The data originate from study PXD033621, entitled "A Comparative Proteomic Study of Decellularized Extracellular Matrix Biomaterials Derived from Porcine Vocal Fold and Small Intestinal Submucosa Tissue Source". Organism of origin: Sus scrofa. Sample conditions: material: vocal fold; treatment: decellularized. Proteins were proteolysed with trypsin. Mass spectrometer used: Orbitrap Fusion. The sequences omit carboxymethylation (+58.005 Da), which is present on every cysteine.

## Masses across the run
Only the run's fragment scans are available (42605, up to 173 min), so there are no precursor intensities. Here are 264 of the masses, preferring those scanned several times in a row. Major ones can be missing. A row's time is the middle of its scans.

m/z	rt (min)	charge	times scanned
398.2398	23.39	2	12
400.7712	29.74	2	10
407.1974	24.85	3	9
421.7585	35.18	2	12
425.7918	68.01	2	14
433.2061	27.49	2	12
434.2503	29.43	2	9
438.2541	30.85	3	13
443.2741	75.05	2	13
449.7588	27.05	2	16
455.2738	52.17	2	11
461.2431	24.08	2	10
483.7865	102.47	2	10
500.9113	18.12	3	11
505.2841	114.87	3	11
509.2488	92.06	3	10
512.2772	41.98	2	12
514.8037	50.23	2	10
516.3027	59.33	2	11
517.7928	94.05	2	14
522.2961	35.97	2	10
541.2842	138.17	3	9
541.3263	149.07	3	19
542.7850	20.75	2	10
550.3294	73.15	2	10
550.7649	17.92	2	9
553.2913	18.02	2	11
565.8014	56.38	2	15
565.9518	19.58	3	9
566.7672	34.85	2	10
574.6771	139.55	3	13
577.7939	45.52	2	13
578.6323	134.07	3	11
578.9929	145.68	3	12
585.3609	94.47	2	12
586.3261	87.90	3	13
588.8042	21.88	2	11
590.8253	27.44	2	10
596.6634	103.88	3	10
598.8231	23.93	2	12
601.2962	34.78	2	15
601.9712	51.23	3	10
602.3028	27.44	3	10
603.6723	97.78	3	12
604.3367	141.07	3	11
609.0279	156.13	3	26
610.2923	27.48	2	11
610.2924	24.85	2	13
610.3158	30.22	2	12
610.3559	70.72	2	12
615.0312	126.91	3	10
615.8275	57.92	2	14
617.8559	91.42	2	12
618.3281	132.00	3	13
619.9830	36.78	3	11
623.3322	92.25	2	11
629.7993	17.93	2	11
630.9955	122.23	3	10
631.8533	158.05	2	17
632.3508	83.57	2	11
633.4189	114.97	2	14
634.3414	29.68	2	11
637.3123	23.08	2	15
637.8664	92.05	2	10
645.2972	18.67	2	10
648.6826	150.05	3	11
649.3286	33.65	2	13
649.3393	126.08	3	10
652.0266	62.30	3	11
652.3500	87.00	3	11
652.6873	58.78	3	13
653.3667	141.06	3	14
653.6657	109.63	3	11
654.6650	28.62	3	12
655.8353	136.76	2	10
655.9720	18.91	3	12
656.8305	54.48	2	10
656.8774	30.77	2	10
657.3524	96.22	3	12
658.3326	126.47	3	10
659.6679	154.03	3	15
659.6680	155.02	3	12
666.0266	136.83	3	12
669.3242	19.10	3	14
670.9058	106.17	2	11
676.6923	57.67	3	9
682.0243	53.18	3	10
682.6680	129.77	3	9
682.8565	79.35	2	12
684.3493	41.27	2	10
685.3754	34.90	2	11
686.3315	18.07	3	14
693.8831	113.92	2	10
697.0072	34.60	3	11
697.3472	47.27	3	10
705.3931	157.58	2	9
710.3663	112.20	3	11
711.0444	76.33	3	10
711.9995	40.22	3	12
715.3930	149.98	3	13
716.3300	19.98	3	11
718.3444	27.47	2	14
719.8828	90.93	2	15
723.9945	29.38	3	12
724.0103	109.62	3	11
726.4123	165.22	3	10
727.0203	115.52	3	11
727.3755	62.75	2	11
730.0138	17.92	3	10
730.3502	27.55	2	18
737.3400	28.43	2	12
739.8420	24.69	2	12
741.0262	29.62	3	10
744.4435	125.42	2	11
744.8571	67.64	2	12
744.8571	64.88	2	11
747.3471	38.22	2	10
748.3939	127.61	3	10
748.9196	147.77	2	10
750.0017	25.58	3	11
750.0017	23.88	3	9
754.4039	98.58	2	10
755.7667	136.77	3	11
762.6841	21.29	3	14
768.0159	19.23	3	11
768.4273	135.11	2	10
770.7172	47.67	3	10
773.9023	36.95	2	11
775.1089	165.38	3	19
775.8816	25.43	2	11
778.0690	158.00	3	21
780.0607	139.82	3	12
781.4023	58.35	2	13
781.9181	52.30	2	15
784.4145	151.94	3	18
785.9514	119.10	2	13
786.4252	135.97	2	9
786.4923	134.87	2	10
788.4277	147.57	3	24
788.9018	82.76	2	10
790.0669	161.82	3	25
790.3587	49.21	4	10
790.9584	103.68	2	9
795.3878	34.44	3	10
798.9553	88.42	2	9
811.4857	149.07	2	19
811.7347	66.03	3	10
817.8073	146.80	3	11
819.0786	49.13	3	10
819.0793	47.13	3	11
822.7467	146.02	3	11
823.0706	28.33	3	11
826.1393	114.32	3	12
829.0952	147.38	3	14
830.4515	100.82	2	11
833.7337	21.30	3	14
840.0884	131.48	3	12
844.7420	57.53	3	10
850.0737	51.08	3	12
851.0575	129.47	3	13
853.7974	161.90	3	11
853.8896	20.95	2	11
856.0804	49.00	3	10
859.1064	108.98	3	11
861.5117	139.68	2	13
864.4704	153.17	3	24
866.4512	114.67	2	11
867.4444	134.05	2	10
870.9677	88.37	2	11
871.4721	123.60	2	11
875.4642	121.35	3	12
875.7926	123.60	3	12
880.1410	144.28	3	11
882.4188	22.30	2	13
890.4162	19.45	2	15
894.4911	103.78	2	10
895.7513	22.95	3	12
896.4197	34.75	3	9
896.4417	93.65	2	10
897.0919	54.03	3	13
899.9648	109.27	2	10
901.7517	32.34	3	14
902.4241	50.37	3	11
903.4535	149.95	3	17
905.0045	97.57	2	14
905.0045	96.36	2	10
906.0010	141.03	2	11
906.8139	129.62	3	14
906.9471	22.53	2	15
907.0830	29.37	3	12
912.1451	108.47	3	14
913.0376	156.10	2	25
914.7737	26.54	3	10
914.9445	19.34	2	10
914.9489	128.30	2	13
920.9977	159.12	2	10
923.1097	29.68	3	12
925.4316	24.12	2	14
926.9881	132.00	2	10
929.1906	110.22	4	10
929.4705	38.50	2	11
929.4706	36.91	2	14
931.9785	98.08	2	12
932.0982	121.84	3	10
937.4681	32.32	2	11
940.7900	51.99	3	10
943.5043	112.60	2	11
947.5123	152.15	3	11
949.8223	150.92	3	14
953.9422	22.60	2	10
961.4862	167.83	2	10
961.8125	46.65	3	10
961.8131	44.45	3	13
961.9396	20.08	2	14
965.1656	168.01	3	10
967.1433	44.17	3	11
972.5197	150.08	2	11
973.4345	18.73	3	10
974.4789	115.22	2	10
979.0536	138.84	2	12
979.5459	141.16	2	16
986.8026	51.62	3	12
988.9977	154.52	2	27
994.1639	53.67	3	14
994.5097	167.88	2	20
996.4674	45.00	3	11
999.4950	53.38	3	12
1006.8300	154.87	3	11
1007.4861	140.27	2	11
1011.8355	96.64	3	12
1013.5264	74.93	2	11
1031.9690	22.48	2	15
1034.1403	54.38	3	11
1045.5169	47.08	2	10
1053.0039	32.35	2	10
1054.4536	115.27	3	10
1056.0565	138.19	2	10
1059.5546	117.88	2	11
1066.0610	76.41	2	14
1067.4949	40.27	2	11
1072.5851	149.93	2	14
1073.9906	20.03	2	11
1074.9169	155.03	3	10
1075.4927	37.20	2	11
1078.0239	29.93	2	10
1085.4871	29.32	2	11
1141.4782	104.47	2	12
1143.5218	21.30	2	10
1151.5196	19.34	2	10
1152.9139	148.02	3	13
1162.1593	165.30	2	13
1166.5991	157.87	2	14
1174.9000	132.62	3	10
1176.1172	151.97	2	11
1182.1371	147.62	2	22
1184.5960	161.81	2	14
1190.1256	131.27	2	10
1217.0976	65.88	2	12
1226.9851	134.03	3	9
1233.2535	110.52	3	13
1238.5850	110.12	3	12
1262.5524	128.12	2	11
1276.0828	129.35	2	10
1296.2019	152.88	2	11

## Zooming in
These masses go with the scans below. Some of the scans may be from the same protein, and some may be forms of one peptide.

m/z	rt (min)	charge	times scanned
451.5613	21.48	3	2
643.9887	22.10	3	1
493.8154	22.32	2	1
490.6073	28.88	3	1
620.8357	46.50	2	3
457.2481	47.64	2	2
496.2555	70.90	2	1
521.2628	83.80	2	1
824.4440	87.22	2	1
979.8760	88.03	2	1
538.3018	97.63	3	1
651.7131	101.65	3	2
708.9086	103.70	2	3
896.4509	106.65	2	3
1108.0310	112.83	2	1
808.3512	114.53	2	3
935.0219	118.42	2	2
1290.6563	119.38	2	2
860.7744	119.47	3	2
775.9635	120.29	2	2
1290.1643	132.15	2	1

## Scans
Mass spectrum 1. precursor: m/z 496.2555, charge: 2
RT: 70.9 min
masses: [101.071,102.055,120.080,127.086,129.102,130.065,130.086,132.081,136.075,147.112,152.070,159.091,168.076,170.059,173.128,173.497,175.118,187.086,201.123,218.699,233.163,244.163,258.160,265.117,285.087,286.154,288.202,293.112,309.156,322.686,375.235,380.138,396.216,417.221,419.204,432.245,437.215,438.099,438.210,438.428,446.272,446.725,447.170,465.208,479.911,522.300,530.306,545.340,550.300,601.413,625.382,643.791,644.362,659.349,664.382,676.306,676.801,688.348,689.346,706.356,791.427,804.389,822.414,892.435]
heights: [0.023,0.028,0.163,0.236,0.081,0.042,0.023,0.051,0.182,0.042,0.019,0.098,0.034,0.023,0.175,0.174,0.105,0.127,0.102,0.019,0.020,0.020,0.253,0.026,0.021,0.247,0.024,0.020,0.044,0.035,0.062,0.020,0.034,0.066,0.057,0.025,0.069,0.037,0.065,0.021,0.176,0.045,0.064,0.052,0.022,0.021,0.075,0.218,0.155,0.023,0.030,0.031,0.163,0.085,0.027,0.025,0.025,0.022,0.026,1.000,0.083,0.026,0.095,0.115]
Match: VWCVASLR
Match probability: 0.99
Could also be: none
Protein: Coatomer subunit beta' (COPB2, A0A8D1C0Z3)
Assignments: 159.091 is imm W | 173.128 is int SL-CO | 175.118 is y1 | 201.123 is int SL | 258.160 is a2 | 286.154 is b2 | 288.202 is y2 | 375.235 is y3 | 438.210 is y7-NH3++ | 446.272 is y4 | 446.725 is y7++ | 447.170 is b3 | 545.340 is y5 | 688.348 is y6-H2O | 706.356 is y6 | 892.435 is y7

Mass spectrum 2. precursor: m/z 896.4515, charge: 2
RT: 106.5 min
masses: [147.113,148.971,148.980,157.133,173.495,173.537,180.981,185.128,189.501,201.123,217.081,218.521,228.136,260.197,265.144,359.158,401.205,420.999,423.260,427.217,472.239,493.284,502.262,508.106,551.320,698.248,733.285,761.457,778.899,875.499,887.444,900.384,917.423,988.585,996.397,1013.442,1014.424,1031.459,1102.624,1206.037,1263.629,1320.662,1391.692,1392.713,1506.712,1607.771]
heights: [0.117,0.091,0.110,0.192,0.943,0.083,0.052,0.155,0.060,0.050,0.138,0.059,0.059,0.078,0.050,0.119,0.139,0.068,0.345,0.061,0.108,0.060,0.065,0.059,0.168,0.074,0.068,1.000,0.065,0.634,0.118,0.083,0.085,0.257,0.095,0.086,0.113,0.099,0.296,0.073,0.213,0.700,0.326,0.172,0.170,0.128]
Match: ALTDAGCNLNPLQYIK
Match probability: 0.99
Could also be: none
Protein: Sec1 family domain-containing protein 1 (SCFD1, A0A8D1JFD4)
Assignments: 147.113 is y1 | 157.133 is a2 | 185.128 is b2 | 217.081 is int TD | 228.136 is int NL | 260.197 is y2 | 401.205 is b4 | 423.260 is y3 | 472.239 is b5 | 502.262 is int PLQY | 551.320 is y4 | 761.457 is y6 | 875.499 is y7 | 887.444 is p-H2O++ | 900.384 is b9-NH3 | 988.585 is y8 | 1013.442 is b10-H2O | 1014.424 is b10-NH3 | 1102.624 is y9 | 1263.629 is y10 | 1320.662 is y11 | 1391.692 is y12 | 1506.712 is y13 | 1607.771 is y14

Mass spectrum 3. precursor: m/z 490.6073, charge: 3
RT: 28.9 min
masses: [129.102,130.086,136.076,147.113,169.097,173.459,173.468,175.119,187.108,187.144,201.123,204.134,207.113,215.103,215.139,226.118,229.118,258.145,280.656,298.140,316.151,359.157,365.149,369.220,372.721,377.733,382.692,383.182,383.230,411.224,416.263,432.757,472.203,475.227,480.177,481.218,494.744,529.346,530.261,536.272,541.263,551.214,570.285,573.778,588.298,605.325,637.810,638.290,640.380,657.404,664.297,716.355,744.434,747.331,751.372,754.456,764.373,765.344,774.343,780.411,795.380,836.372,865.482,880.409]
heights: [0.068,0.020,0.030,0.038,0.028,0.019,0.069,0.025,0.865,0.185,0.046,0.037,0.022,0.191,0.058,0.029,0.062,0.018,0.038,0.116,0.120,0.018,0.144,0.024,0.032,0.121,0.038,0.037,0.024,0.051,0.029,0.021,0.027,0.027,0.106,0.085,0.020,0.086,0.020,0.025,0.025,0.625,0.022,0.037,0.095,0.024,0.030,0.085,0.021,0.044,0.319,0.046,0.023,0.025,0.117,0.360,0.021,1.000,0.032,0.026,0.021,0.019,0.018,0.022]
Match: TKDSGVQPQLQIR
Match probability: 0.99
Could also be: none
Protein: Hypoxia up-regulated protein 1 (HYOU1_tv1, K9IWD4)
Assignments: 175.119 is y1 | 369.220 is y6-NH3++ | 377.733 is y6++ | 416.263 is y3 | 472.203 is b5-NH3 | 529.346 is y4 | 570.285 is b6-H2O | 588.298 is b6 | 640.380 is y5-NH3 | 657.404 is y5 | 716.355 is b7 | 754.456 is y6 | 865.482 is y7-NH3
Apparently also in the isolation window: DVTIADCGK/2 at m/z 490.22, with 147.113 is y1 | 204.134 is y2 | 215.103 is b2 | 316.151 is b3 | 365.149 is y3 | 480.177 is y4 | 551.214 is y5 | 664.297 is y6 | 765.344 is y7

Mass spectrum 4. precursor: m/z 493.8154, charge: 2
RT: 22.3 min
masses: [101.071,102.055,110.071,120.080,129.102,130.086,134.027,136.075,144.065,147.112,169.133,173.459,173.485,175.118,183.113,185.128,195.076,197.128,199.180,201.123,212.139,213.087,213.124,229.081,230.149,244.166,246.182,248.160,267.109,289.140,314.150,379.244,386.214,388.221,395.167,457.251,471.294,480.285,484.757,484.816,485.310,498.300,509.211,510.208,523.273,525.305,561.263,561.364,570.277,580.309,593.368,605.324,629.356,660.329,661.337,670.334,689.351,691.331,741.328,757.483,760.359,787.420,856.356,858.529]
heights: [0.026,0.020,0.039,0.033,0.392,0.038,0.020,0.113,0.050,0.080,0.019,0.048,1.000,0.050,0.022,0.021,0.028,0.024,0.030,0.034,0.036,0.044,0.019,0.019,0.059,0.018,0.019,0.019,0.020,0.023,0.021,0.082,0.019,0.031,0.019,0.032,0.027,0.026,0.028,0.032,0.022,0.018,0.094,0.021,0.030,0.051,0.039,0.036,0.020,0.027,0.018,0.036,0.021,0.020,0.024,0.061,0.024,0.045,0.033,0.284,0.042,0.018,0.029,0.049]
Match: KTPVTVTLK
Match probability: 0.98
Could also be: none
Protein: Hypoxia up-regulated protein 1 (HYOU1_tv1, K9IWD4)
Assignments: 129.102 is y1-H2O | 130.086 is y1-NH3 | 147.112 is y1 | 212.139 is b2-H2O | 213.124 is b2-NH3 | 230.149 is b2 | 379.244 is y7++ | 561.364 is y5 | 757.483 is y7 | 858.529 is y8
Apparently also in the isolation window: HEQNIDCGGGYVK/3 at m/z 493.22, with 246.182 is y2 | 267.109 is b2 | 395.167 is b3 | 509.211 is b4 | 580.309 is y6 | 856.356 is y8

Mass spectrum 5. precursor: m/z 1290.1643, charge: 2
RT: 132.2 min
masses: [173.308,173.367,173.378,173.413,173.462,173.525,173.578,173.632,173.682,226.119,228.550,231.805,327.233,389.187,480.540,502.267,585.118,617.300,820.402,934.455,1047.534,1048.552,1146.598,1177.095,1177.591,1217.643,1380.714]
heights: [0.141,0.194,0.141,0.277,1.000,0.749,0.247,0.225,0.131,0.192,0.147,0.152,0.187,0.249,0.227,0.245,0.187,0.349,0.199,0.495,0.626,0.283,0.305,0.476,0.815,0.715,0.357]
Match: LLPQYLDQDLYAVINGGVEETTK
Match probability: 0.90
Could also be: none
Protein: Aldehyde dehydrogenase family 3 member A2 (A0A8D1AWL6)
Assignments: 389.187 is int PQY | 502.267 is int LPQY | 617.300 is int PQYLD | 820.402 is y8 | 934.455 is y9 | 1047.534 is y10 | 1146.598 is y11 | 1177.095 is y21++ | 1177.591 is y21++ M+1 | 1217.643 is y12 | 1380.714 is y13

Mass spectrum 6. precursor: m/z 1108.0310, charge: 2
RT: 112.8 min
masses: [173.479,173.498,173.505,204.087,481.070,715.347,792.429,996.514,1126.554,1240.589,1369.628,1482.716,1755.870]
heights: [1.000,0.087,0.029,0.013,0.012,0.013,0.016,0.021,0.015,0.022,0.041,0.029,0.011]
Match: LSATSSWLEDEGFGATTAMLK
Match probability: 0.90
Could also be: none
Protein: Hypoxia up-regulated protein 1 (HYOU1_tv1, K9IWD4)
Assignments: 715.347 is b7-H2O | 792.429 is y8 | 996.514 is y10 | 1240.589 is y12 | 1369.628 is y13 | 1482.716 is y14

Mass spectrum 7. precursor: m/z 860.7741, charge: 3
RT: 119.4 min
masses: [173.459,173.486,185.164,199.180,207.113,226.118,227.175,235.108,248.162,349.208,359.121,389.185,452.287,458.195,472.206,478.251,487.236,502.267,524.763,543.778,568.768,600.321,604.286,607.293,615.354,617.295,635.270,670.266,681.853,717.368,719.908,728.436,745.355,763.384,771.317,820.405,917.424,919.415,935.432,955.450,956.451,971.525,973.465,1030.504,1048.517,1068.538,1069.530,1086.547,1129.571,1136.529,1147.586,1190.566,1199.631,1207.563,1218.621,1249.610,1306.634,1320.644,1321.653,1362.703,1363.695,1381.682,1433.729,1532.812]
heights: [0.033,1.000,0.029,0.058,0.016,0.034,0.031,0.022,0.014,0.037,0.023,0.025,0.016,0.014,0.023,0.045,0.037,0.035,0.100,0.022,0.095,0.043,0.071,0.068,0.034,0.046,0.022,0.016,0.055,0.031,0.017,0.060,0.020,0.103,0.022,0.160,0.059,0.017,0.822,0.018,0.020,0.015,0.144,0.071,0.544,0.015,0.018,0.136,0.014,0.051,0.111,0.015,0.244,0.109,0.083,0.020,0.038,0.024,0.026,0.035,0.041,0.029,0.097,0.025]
Compared with scan 5, this peptide measures about 0.99 Da heavier. The peaks in common include scan 5's y8. Shifted by that mass: scan 5's y9 to 935.432, y10 to 1048.517, y11 to 1147.586, y12 to 1218.621, y13 to 1381.682.
Match: LLPQYLDQDLYAVIN[+0.9840]GGVEETTK
Match probability: 0.99
Could also be: none
Protein: Aldehyde dehydrogenase family 3 member A2 (A0A8D1AWL6)
Assignments: 199.180 is a2 | 207.113 is int YA-CO | 226.118 is int PQ | 227.175 is b2 | 235.108 is int YA | 248.162 is y2 | 349.208 is y3 | 359.121 is int DQD | 389.185 is int PQY | 452.287 is b4 | 472.206 is int LDQD | 478.251 is y4 | 502.267 is int LPQY | 524.763 is y10++ | 607.293 is y5 | 615.354 is b5 | 617.295 is int PQYLD | 728.436 is b6 | 745.355 is int PQYLDQ | 763.384 is y7 | 820.405 is y8 | 917.424 is y9-H2O | 935.432 is y9 | 971.525 is b8 | 1030.504 is y10-H2O | 1048.517 is y10 | 1068.538 is b9-H2O | 1069.530 is b9-NH3 | 1086.547 is b9 | 1129.571 is y11-H2O | 1147.586 is y11 | 1199.631 is b10 | 1218.621 is y12 | 1362.703 is b11 | 1363.695 is b11 M+1 | 1381.682 is y13 | 1433.729 is b12 | 1532.812 is b13

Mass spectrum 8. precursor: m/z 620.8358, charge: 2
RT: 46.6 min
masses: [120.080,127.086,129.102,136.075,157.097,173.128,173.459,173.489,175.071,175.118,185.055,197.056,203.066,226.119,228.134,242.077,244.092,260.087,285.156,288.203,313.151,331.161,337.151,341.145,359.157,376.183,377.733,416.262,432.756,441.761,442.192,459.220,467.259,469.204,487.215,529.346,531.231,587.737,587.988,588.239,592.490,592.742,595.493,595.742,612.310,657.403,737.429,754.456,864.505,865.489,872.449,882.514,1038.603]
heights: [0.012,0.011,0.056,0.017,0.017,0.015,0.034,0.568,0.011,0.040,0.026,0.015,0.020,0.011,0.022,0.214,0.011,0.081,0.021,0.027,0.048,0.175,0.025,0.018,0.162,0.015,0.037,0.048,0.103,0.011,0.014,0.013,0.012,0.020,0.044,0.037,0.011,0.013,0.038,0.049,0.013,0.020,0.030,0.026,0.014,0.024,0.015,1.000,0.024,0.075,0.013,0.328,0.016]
Against scan 3, the neutral mass is about 229.14 Da lighter. Shared peaks include scan 3's y1, y3, y4, y5, y6 and y6++. Shifted by that mass: that scan's b6 to 359.157 (b4 here), b7 to 487.215 (b5 here).
Match: DSGVQPQLQIR
Match probability: 0.99
Could also be: none
Protein: Hypoxia up-regulated protein 1 (HYOU1_tv1, K9IWD4)
Assignments: 129.102 is int GV-CO | 157.097 is int GV | 175.071 is a2 | 175.118 is y1 | 185.055 is b2-H2O | 203.066 is b2 | 226.119 is int QP | 228.134 is int VQ | 242.077 is b3-H2O | 260.087 is b3 | 285.156 is int GVQ | 288.203 is y2 | 331.161 is a4 | 341.145 is b4-H2O | 359.157 is b4 | 377.733 is y6++ | 416.262 is y3 | 441.761 is y7++ | 459.220 is a5 | 467.259 is int QPQL | 469.204 is b5-H2O | 487.215 is b5 | 529.346 is y4 | 657.403 is y5 | 737.429 is y6-NH3 | 754.456 is y6 | 865.489 is y7-NH3 | 882.514 is y7 | 1038.603 is y9

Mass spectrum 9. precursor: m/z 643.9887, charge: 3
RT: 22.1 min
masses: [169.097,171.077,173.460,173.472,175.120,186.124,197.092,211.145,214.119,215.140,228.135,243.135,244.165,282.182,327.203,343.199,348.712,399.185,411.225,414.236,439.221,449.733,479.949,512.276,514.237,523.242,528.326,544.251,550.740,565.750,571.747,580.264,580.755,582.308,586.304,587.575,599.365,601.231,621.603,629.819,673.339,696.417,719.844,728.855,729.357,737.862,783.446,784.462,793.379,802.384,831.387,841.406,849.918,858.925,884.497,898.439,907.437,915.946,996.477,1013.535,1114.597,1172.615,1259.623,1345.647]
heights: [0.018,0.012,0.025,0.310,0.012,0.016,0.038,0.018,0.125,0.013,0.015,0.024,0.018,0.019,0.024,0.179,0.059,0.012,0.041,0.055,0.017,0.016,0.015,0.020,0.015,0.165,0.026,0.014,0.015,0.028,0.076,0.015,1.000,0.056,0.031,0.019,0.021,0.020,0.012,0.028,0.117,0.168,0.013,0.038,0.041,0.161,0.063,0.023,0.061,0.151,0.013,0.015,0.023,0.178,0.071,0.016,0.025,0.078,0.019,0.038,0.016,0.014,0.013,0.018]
Match: VNLEESSGTETSPAGARPK
Match probability: 0.99
Could also be: none
Protein: Sec1 family domain-containing protein 1 (SCFD1, A0A8D1JFD4)
Assignments: 169.097 is int PA | 186.124 is a2 | 197.092 is b2-NH3 | 214.119 is b2 | 215.140 is int LE-CO | 228.135 is int NL | 243.135 is int LE | 244.165 is y2 | 327.203 is b3 | 348.712 is y7++ | 439.221 is b4-NH3 | 528.326 is y5 | 586.304 is y12++ | 599.365 is y6 | 629.819 is y13++ | 673.339 is y14++ | 696.417 is y7 | 728.855 is y15-H2O++ | 729.357 is y15-H2O++ M+1 | 737.862 is y15++ | 783.446 is y8 | 793.379 is y16-H2O++ | 802.384 is y16++ | 849.918 is y17-H2O++ | 858.925 is y17++ | 884.497 is y9 | 907.437 is y18-NH3++ | 915.946 is y18++ | 1013.535 is y10 | 1114.597 is y11

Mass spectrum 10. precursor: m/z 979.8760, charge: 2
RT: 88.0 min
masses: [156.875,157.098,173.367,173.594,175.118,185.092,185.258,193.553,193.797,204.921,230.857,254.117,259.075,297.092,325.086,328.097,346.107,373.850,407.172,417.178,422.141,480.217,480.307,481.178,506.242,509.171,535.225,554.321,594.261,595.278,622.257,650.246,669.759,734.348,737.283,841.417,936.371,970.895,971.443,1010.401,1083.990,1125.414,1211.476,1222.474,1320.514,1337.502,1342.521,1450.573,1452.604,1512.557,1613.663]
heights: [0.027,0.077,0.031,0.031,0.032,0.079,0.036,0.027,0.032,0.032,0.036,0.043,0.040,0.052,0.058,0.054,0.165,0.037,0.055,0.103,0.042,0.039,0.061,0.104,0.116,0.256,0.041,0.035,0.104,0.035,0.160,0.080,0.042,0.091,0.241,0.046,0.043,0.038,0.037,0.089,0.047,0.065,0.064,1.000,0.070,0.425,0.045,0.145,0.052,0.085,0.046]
Match: SPCYIDPDCDLDVACR
Match probability: 0.99
Could also be: none
Protein: Aldehyde dehydrogenase family 3 member A2 (A0A8D1AWL6)
Assignments: 157.098 is a2 | 175.118 is y1 | 185.092 is b2 | 259.075 is int PC | 297.092 is int CY-CO | 325.086 is int CY | 328.097 is b3-H2O | 346.107 is b3 | 407.172 is y3 | 422.141 is int PCY | 481.178 is a4 | 506.242 is y4 | 509.171 is b4 | 535.225 is int PCYI | 594.261 is a5 | 622.257 is b5 | 650.246 is int PCYID | 734.348 is y6 | 737.283 is b6 | 936.371 is y15++ | 1010.401 is y8 | 1125.414 is y9 | 1222.474 is y10 | 1337.502 is y11 | 1450.573 is y12 | 1613.663 is y13

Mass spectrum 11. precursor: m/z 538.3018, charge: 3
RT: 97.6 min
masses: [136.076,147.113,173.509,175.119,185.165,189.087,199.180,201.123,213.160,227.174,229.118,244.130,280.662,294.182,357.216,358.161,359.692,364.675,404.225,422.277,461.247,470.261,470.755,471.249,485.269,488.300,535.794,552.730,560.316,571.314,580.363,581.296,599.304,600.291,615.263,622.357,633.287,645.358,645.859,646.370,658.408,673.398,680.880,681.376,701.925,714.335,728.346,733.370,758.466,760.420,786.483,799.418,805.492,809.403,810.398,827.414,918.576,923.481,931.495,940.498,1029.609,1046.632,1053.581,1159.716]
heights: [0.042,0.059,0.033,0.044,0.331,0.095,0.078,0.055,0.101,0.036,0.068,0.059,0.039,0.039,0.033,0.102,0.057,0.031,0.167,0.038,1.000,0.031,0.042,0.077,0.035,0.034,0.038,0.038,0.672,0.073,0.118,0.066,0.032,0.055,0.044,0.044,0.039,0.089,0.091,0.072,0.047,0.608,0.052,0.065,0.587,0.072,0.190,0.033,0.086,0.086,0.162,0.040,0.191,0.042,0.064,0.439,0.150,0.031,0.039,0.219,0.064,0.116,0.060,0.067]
Match: LDEIEQVILVGGATR
Match probability: 0.99
Could also be: none
Protein: Hypoxia up-regulated protein 1 (HYOU1_tv1, K9IWD4)
Assignments: 175.119 is y1 | 185.165 is int VI-CO | 199.180 is int IL-CO | 201.123 is a2 | 213.160 is int VI | 227.174 is int IL | 229.118 is b2 | 280.662 is y6++ | 358.161 is b3 | 404.225 is y4 | 461.247 is y5 | 470.261 is int IEQV | 471.249 is b4 | 560.316 is y6 | 600.291 is b5 | 673.398 is y7 | 728.346 is b6 | 786.483 is y8 | 799.418 is a7 | 809.403 is b7-H2O | 827.414 is b7 | 940.498 is b8 | 1053.581 is b9

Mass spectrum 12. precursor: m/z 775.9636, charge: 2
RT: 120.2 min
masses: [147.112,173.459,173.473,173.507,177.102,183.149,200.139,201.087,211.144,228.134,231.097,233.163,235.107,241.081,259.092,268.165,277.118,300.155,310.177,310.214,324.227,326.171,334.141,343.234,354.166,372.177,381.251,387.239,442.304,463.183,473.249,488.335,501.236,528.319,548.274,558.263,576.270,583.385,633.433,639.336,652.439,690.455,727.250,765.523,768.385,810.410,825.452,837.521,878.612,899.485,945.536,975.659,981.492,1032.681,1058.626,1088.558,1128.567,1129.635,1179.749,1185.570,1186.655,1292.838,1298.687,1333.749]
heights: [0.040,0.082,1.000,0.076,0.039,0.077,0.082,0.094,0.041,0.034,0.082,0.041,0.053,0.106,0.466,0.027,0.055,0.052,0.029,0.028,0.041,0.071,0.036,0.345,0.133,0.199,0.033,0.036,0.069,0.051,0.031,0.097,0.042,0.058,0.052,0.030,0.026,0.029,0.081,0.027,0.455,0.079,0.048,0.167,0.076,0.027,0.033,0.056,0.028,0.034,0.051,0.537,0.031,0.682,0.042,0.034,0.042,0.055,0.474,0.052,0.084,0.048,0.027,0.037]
Match: EEIFGPILPIVPVK
Match probability: 0.99
Could also be: none
Protein: Aldehyde dehydrogenase family 3 member A2 (A0A8D1AWL6)
Assignments: 147.112 is y1 | 183.149 is int PI-CO | 211.144 is int PI | 231.097 is a2 | 241.081 is b2-H2O | 259.092 is b2 | 268.165 is int GPI | 310.214 is int PIV | 324.227 is int PIL | 343.234 is y3 | 354.166 is b3-H2O | 372.177 is b3 | 381.251 is int GPIL | 442.304 is y4 | 488.335 is y9++ | 501.236 is b4-H2O | 548.274 is a5 | 576.270 is b5 | 633.433 is int PILPIV | 652.439 is y6 | 765.523 is y7 | 768.385 is b7-H2O | 878.612 is y8 | 899.485 is b8 | 975.659 is y9 | 1032.681 is y10 | 1179.749 is y11 | 1292.838 is y12
Apparently also in the isolation window: LKEIVTNFLAGFEA/2 at m/z 776.42, with 583.385 is b5 | 945.536 is b8 | 1058.626 is b9 | 1333.749 is b12

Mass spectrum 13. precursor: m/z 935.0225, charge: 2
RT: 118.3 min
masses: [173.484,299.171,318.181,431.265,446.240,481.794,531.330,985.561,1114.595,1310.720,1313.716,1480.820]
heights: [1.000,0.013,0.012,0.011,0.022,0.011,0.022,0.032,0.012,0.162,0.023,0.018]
Match: FLQGLPVEPALLSDELK
Match probability: 0.90
Could also be: none
Protein: Diphosphomevalonate decarboxylase (MVD, A0A8D1V9D5)
Assignments: 446.240 is b4 | 985.561 is y9 | 1114.595 is y10 | 1310.720 is y12 | 1480.820 is b14

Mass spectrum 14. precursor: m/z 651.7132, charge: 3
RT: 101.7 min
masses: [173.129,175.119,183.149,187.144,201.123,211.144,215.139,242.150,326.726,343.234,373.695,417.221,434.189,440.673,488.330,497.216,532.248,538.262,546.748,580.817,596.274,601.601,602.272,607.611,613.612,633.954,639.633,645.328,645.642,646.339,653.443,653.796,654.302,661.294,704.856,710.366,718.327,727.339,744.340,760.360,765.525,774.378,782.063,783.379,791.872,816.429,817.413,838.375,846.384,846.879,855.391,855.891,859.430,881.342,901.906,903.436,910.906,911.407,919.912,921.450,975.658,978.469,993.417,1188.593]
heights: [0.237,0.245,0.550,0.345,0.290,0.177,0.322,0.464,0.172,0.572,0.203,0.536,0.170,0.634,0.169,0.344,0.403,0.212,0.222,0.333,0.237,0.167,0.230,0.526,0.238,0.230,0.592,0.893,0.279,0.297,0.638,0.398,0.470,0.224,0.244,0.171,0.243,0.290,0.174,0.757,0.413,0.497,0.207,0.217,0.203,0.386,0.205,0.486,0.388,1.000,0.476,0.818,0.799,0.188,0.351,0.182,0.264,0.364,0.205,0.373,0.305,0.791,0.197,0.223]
Compared with scan 12, the neutral mass is about 402.21 Da heavier. Shared peaks include scan 12's y3, y7, y9 and y9++. Moved by the same mass: that scan's b2 to 661.294 (b5 here), b3 to 774.378 (b6 here), b5 to 978.469 (b8 here).
Match: VM[+15.9949]REEIFGPILPIVPVK
Match probability: 0.99
Could also be: none
Protein: Aldehyde dehydrogenase family 3 member A2 (A0A8D1AWL6)
Assignments: 326.726 is y6++ | 343.234 is y3 | 488.330 is y9++ | 532.248 is b4 | 538.262 is b9++ | 661.294 is b5 | 765.525 is y7 | 774.378 is b6 | 903.436 is b7-H2O | 921.450 is b7 | 975.658 is y9 | 978.469 is b8 | 1188.593 is b10

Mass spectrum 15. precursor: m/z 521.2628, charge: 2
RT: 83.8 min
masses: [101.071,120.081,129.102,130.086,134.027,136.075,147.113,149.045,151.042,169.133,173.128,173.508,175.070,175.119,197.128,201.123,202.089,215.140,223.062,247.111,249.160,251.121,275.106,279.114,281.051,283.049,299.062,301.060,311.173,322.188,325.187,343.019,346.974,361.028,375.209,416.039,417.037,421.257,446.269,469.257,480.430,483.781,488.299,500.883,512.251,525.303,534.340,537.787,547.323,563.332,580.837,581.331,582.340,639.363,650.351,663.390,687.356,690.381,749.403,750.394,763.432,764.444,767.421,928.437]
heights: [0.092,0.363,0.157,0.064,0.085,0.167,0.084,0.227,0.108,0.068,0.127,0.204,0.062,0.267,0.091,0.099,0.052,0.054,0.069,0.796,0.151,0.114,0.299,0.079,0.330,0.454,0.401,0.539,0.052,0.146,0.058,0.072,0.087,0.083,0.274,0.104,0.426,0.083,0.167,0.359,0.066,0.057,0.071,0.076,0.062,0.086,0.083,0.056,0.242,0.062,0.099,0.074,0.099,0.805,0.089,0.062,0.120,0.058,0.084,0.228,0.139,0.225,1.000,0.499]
Match: LCQGLFFR
Match probability: 0.99
Could also be: none
Protein: Hypoxia up-regulated protein 1 (HYOU1_tv1, K9IWD4)
Assignments: 101.071 is imm Q | 120.081 is imm F | 175.119 is y1 | 247.111 is a2 | 275.106 is b2 | 322.188 is y2 | 469.257 is y3 | 582.340 is y4 | 639.363 is y5 | 750.394 is y6-NH3 | 767.421 is y6 | 928.437 is y7

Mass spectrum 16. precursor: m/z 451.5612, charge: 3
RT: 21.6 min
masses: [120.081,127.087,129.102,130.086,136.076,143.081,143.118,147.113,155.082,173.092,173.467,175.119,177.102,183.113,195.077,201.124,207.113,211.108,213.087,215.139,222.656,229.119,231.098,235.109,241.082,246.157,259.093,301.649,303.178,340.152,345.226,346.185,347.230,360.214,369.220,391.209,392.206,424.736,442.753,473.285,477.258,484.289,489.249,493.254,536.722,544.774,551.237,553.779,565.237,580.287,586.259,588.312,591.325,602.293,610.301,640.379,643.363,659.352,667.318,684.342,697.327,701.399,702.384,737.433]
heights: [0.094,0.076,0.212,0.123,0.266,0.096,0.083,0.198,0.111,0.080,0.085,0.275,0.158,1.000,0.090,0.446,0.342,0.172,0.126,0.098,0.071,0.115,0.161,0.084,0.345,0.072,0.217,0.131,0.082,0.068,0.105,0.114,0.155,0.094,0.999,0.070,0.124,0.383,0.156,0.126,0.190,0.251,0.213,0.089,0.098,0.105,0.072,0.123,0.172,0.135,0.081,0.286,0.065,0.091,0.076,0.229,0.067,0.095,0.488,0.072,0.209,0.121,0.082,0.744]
Match: EVEEEPGVHSLK
Match probability: 0.99
Could also be: none
Protein: Hypoxia up-regulated protein 1 (HYOU1_tv1, K9IWD4)
Assignments: 129.102 is y1-H2O | 130.086 is y1-NH3 | 147.113 is y1 | 201.124 is a2 | 211.108 is b2-H2O | 229.119 is b2 | 340.152 is b3-H2O | 347.230 is y3 | 360.214 is y7-H2O++ | 369.220 is y7++ | 391.209 is int PGVH | 424.736 is y8-H2O++ | 484.289 is y4 | 553.779 is y10-H2O++ | 591.325 is int PGVHSL | 640.379 is y6 | 737.433 is y7

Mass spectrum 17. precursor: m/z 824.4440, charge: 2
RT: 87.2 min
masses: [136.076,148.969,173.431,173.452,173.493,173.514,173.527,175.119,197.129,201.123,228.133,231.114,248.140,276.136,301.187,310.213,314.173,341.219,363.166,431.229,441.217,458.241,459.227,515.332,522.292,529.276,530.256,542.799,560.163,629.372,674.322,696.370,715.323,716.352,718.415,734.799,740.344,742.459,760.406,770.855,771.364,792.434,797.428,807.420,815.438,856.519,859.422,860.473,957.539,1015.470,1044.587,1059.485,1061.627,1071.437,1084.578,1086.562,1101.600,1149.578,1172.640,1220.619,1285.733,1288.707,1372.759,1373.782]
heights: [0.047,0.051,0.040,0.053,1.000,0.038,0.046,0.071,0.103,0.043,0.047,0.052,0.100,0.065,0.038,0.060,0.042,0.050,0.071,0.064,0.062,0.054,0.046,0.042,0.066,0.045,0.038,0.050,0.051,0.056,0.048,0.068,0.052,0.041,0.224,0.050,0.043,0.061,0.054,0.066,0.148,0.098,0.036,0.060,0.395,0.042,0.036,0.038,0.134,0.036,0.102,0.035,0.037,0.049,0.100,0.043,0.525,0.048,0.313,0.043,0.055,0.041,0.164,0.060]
Match: QFSLAGSTNLNGGLLR
Match probability: 0.99
Could also be: none
Protein: Inter-alpha-trypsin inhibitor heavy chain H1 (ITIH1, Q29052)
Assignments: 175.119 is y1 | 201.123 is int SL | 228.133 is int NL | 248.140 is a2 | 276.136 is b2 | 341.219 is int GGLL | 363.166 is b3 | 458.241 is b4-H2O | 459.227 is b4-NH3 | 515.332 is y5 | 529.276 is b5-H2O | 530.256 is b5-NH3 | 542.799 is y11-NH3++ | 629.372 is y6 | 674.322 is b7-NH3 | 742.459 is y7 | 760.406 is y15++ | 815.438 is p-H2O++ | 957.539 is y9 | 1044.587 is y10 | 1084.578 is y11-NH3 | 1101.600 is y11 | 1172.640 is y12 | 1285.733 is y13 | 1372.759 is y14

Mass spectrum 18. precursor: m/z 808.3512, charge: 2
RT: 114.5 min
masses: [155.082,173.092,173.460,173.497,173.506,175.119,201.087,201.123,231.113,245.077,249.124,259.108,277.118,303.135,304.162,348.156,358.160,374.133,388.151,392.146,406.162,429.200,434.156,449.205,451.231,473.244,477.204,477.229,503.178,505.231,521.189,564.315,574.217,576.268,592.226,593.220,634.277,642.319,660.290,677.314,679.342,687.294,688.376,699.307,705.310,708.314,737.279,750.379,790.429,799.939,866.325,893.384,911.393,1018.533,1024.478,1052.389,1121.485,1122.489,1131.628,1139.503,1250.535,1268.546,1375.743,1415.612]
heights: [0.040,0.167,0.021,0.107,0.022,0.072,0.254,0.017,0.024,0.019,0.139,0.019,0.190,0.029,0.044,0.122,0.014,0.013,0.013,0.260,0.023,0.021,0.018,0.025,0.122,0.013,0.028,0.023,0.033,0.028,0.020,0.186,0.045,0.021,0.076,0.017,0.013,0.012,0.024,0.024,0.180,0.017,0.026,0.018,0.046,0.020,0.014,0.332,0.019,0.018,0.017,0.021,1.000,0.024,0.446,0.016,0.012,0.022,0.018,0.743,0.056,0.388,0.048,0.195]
Match: AEFEDLCADLFER
Match probability: 0.99
Could also be: none
Protein: Hypoxia up-regulated protein 1 (HYOU1_tv1, K9IWD4)
Assignments: 173.092 is a2 | 175.119 is y1 | 201.087 is b2 | 245.077 is int ED | 249.124 is int EF-CO | 259.108 is int EF-H2O | 277.118 is int EF | 304.162 is y2 | 348.156 is b3 | 358.160 is int EDL | 374.133 is int FED-H2O | 388.151 is int EFE-H2O | 392.146 is int FED | 406.162 is int EFE | 449.205 is a4 | 451.231 is y3 | 477.204 is b4 | 505.231 is int FEDL | 521.189 is int EFED | 564.315 is y4 | 574.217 is b5-H2O | 592.226 is b5 | 677.314 is a6 | 679.342 is y5 | 687.294 is b6-H2O | 699.307 is y11-H2O++ | 705.310 is b6 | 708.314 is y11++ | 750.379 is y6 | 866.325 is b7 | 893.384 is y7-H2O | 911.393 is y7 | 1024.478 is y8 | 1052.389 is b9 | 1121.485 is y9-H2O | 1122.489 is y9-NH3 | 1139.503 is y9 | 1250.535 is y10-H2O | 1268.546 is y10 | 1415.612 is y11

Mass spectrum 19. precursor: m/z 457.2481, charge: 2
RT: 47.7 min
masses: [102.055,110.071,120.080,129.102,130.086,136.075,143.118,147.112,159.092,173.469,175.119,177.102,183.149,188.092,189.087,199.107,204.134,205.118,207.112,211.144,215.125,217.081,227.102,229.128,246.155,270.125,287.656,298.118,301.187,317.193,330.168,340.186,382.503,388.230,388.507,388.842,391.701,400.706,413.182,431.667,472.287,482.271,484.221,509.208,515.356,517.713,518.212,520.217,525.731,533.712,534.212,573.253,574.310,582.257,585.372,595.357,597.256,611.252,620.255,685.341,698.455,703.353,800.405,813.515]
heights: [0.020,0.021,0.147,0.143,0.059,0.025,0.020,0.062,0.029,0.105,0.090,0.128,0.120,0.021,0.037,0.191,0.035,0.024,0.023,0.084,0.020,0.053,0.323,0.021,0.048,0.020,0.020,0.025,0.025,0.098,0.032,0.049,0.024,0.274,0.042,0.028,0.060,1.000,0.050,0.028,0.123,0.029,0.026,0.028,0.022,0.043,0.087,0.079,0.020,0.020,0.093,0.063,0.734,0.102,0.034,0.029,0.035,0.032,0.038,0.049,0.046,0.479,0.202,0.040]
Match: LPEWAAAR
Match probability: 0.99
Could also be: none
Protein: Aldehyde dehydrogenase family 3 member A2 (A0A8D1AWL6)
Assignments: 102.055 is imm E | 159.092 is imm W | 175.119 is y1 | 183.149 is a2 | 199.107 is int PE-CO | 211.144 is b2 | 227.102 is int PE | 229.128 is y2-NH3 | 246.155 is y2 | 287.656 is y5++ | 317.193 is y3 | 340.186 is b3 | 388.230 is y4 | 391.701 is y7-H2O++ | 400.706 is y7++ | 413.182 is int PEW | 484.221 is int PEWA | 574.310 is y5 | 685.341 is y6-H2O | 703.353 is y6 | 800.405 is y7

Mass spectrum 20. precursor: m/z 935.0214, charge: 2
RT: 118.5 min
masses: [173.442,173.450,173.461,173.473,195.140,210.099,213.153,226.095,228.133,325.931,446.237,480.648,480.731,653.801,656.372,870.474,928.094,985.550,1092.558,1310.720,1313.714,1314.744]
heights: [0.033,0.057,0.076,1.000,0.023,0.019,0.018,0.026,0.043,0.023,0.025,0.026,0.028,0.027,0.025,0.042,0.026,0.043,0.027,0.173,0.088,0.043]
Same precursor as scan 13 and at about the same time. The peaks in common include that scan's b4, y9 and y12.
Match: FLQGLPVEPALLSDELK
Match probability: 0.90
Could also be: none
Protein: Diphosphomevalonate decarboxylase (MVD, A0A8D1V9D5)
Assignments: 446.237 is b4 | 656.372 is b6 | 985.550 is y9 | 1310.720 is y12

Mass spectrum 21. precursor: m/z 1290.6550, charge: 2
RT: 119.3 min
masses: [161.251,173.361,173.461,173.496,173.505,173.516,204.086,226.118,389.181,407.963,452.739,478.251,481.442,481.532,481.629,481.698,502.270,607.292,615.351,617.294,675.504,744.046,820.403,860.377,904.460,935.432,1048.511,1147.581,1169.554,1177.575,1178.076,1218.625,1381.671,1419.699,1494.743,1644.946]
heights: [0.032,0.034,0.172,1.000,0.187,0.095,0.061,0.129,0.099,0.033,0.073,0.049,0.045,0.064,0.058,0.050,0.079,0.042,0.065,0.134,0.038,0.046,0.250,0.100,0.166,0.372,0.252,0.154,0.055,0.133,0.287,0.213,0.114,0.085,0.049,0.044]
The same neutral mass as scan 7, in a different charge state and at about the same time. The peaks in common include that scan's y4, y5, y8, y9, y10, y11, y12 and y13.
Match: LLPQYLDQDLYAVIN[+0.9840]GGVEETTK
Match probability: 0.99
Could also be: none
Protein: Aldehyde dehydrogenase family 3 member A2 (A0A8D1AWL6)
Assignments: 389.181 is int PQY | 478.251 is y4 | 607.292 is y5 | 615.351 is b5 | 617.294 is int PQYLD | 820.403 is y8 | 935.432 is y9 | 1048.511 is y10 | 1147.581 is y11 | 1177.575 is y21++ | 1178.076 is y21++ M+1 | 1218.625 is y12 | 1381.671 is y13 | 1494.743 is y14

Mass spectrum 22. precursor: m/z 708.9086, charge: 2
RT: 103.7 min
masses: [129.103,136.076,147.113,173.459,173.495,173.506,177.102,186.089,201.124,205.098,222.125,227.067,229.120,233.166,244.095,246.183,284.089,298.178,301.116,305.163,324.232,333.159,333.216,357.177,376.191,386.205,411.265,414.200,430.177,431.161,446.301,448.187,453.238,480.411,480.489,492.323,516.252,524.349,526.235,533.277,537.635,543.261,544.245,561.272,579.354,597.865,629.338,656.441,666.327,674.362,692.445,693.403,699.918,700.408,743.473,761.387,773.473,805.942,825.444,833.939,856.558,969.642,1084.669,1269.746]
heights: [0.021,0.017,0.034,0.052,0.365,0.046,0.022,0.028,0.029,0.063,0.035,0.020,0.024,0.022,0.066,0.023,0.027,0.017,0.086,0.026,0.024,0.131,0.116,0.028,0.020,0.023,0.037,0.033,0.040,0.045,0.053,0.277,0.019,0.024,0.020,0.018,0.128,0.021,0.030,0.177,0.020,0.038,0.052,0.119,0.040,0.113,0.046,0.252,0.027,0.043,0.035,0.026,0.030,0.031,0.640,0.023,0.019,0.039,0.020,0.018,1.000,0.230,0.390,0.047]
Match: FGQDIISPLLSVK
Match probability: 0.99
Could also be: none
Protein: Sec1 family domain-containing protein 1 (SCFD1, A0A8D1JFD4)
Assignments: 129.103 is y1-H2O | 147.113 is y1 | 177.102 is a2 | 186.089 is int GQ | 201.124 is int IS | 205.098 is b2 | 229.120 is int DI | 244.095 is int QD | 246.183 is y2 | 298.178 is int ISP | 301.116 is int GQD | 305.163 is a3 | 324.232 is int PLL | 333.159 is b3 | 333.216 is y3 | 357.177 is int QDI | 411.265 is int IISP | 414.200 is int GQDI | 430.177 is b4-H2O | 431.161 is b4-NH3 | 446.301 is y4 | 448.187 is b4 | 533.277 is a5 | 543.261 is b5-H2O | 544.245 is b5-NH3 | 561.272 is b5 | 597.865 is y11-H2O++ | 656.441 is y6 | 674.362 is b6 | 700.408 is p-NH3++ | 743.473 is y7 | 761.387 is b7 | 856.558 is y8 | 969.642 is y9 | 1084.669 is y10 | 1269.746 is y12

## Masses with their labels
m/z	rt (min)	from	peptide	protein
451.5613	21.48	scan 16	EVEEEPGVHSLK	Hypoxia up-regulated protein 1 (K9IWD4)
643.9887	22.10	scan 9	VNLEESSGTETSPAGARPK	SCFD1
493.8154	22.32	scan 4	KTPVTVTLK	Hypoxia up-regulated protein 1 (K9IWD4)
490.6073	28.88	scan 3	TKDSGVQPQLQIR	Hypoxia up-regulated protein 1 (K9IWD4)
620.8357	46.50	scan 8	DSGVQPQLQIR	Hypoxia up-regulated protein 1 (K9IWD4)
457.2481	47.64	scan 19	LPEWAAAR	Aldehyde dehydrogenase family 3 member A2 (A0A8D1AWL6)
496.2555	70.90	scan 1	VWCVASLR	COPB2
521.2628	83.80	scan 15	LCQGLFFR	Hypoxia up-regulated protein 1 (K9IWD4)
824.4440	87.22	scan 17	QFSLAGSTNLNGGLLR	ITIH1
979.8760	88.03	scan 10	SPCYIDPDCDLDVACR	Aldehyde dehydrogenase family 3 member A2 (A0A8D1AWL6)
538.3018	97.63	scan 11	LDEIEQVILVGGATR	Hypoxia up-regulated protein 1 (K9IWD4)
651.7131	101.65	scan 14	VM[+15.9949]REEIFGPILPIVPVK	Aldehyde dehydrogenase family 3 member A2 (A0A8D1AWL6)
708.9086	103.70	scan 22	FGQDIISPLLSVK	SCFD1
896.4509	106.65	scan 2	ALTDAGCNLNPLQYIK	SCFD1
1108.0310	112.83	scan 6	LSATSSWLEDEGFGATTAMLK	Hypoxia up-regulated protein 1 (K9IWD4)
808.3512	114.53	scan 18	AEFEDLCADLFER	Hypoxia up-regulated protein 1 (K9IWD4)
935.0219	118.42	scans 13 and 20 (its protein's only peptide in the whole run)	FLQGLPVEPALLSDELK	MVD (rests on one peptide)
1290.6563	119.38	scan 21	LLPQYLDQDLYAVIN[+0.9840]GGVEETTK	Aldehyde dehydrogenase family 3 member A2 (A0A8D1AWL6)
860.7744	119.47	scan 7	LLPQYLDQDLYAVIN[+0.9840]GGVEETTK	Aldehyde dehydrogenase family 3 member A2 (A0A8D1AWL6)
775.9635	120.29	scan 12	EEIFGPILPIVPVK	Aldehyde dehydrogenase family 3 member A2 (A0A8D1AWL6)
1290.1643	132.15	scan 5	LLPQYLDQDLYAVINGGVEETTK	Aldehyde dehydrogenase family 3 member A2 (A0A8D1AWL6)

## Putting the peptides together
- Scans 2, 9 and 22: 3 peptides of Sec1 family domain-containing protein 1 (SCFD1, A0A8D1JFD4). These scans cover residues 50-62, 291-309 and 478-493 of its 664 residues.
- Scans 3, 4, 6, 8, 11, 15, 16 and 18: 8 peptides of Hypoxia up-regulated protein 1 (HYOU1_tv1, K9IWD4). These scans cover residues 67-75, 250-262, 346-358, 374-388, 452-463, 775-795 and 804-811 of its 998 residues.
- Scans 5, 7, 10, 12, 14, 19 and 21: 5 peptides of Aldehyde dehydrogenase family 3 member A2 (A0A8D1AWL6). These scans cover residues 152-159, 227-249, 289-304 and 404-420 of its 578 residues.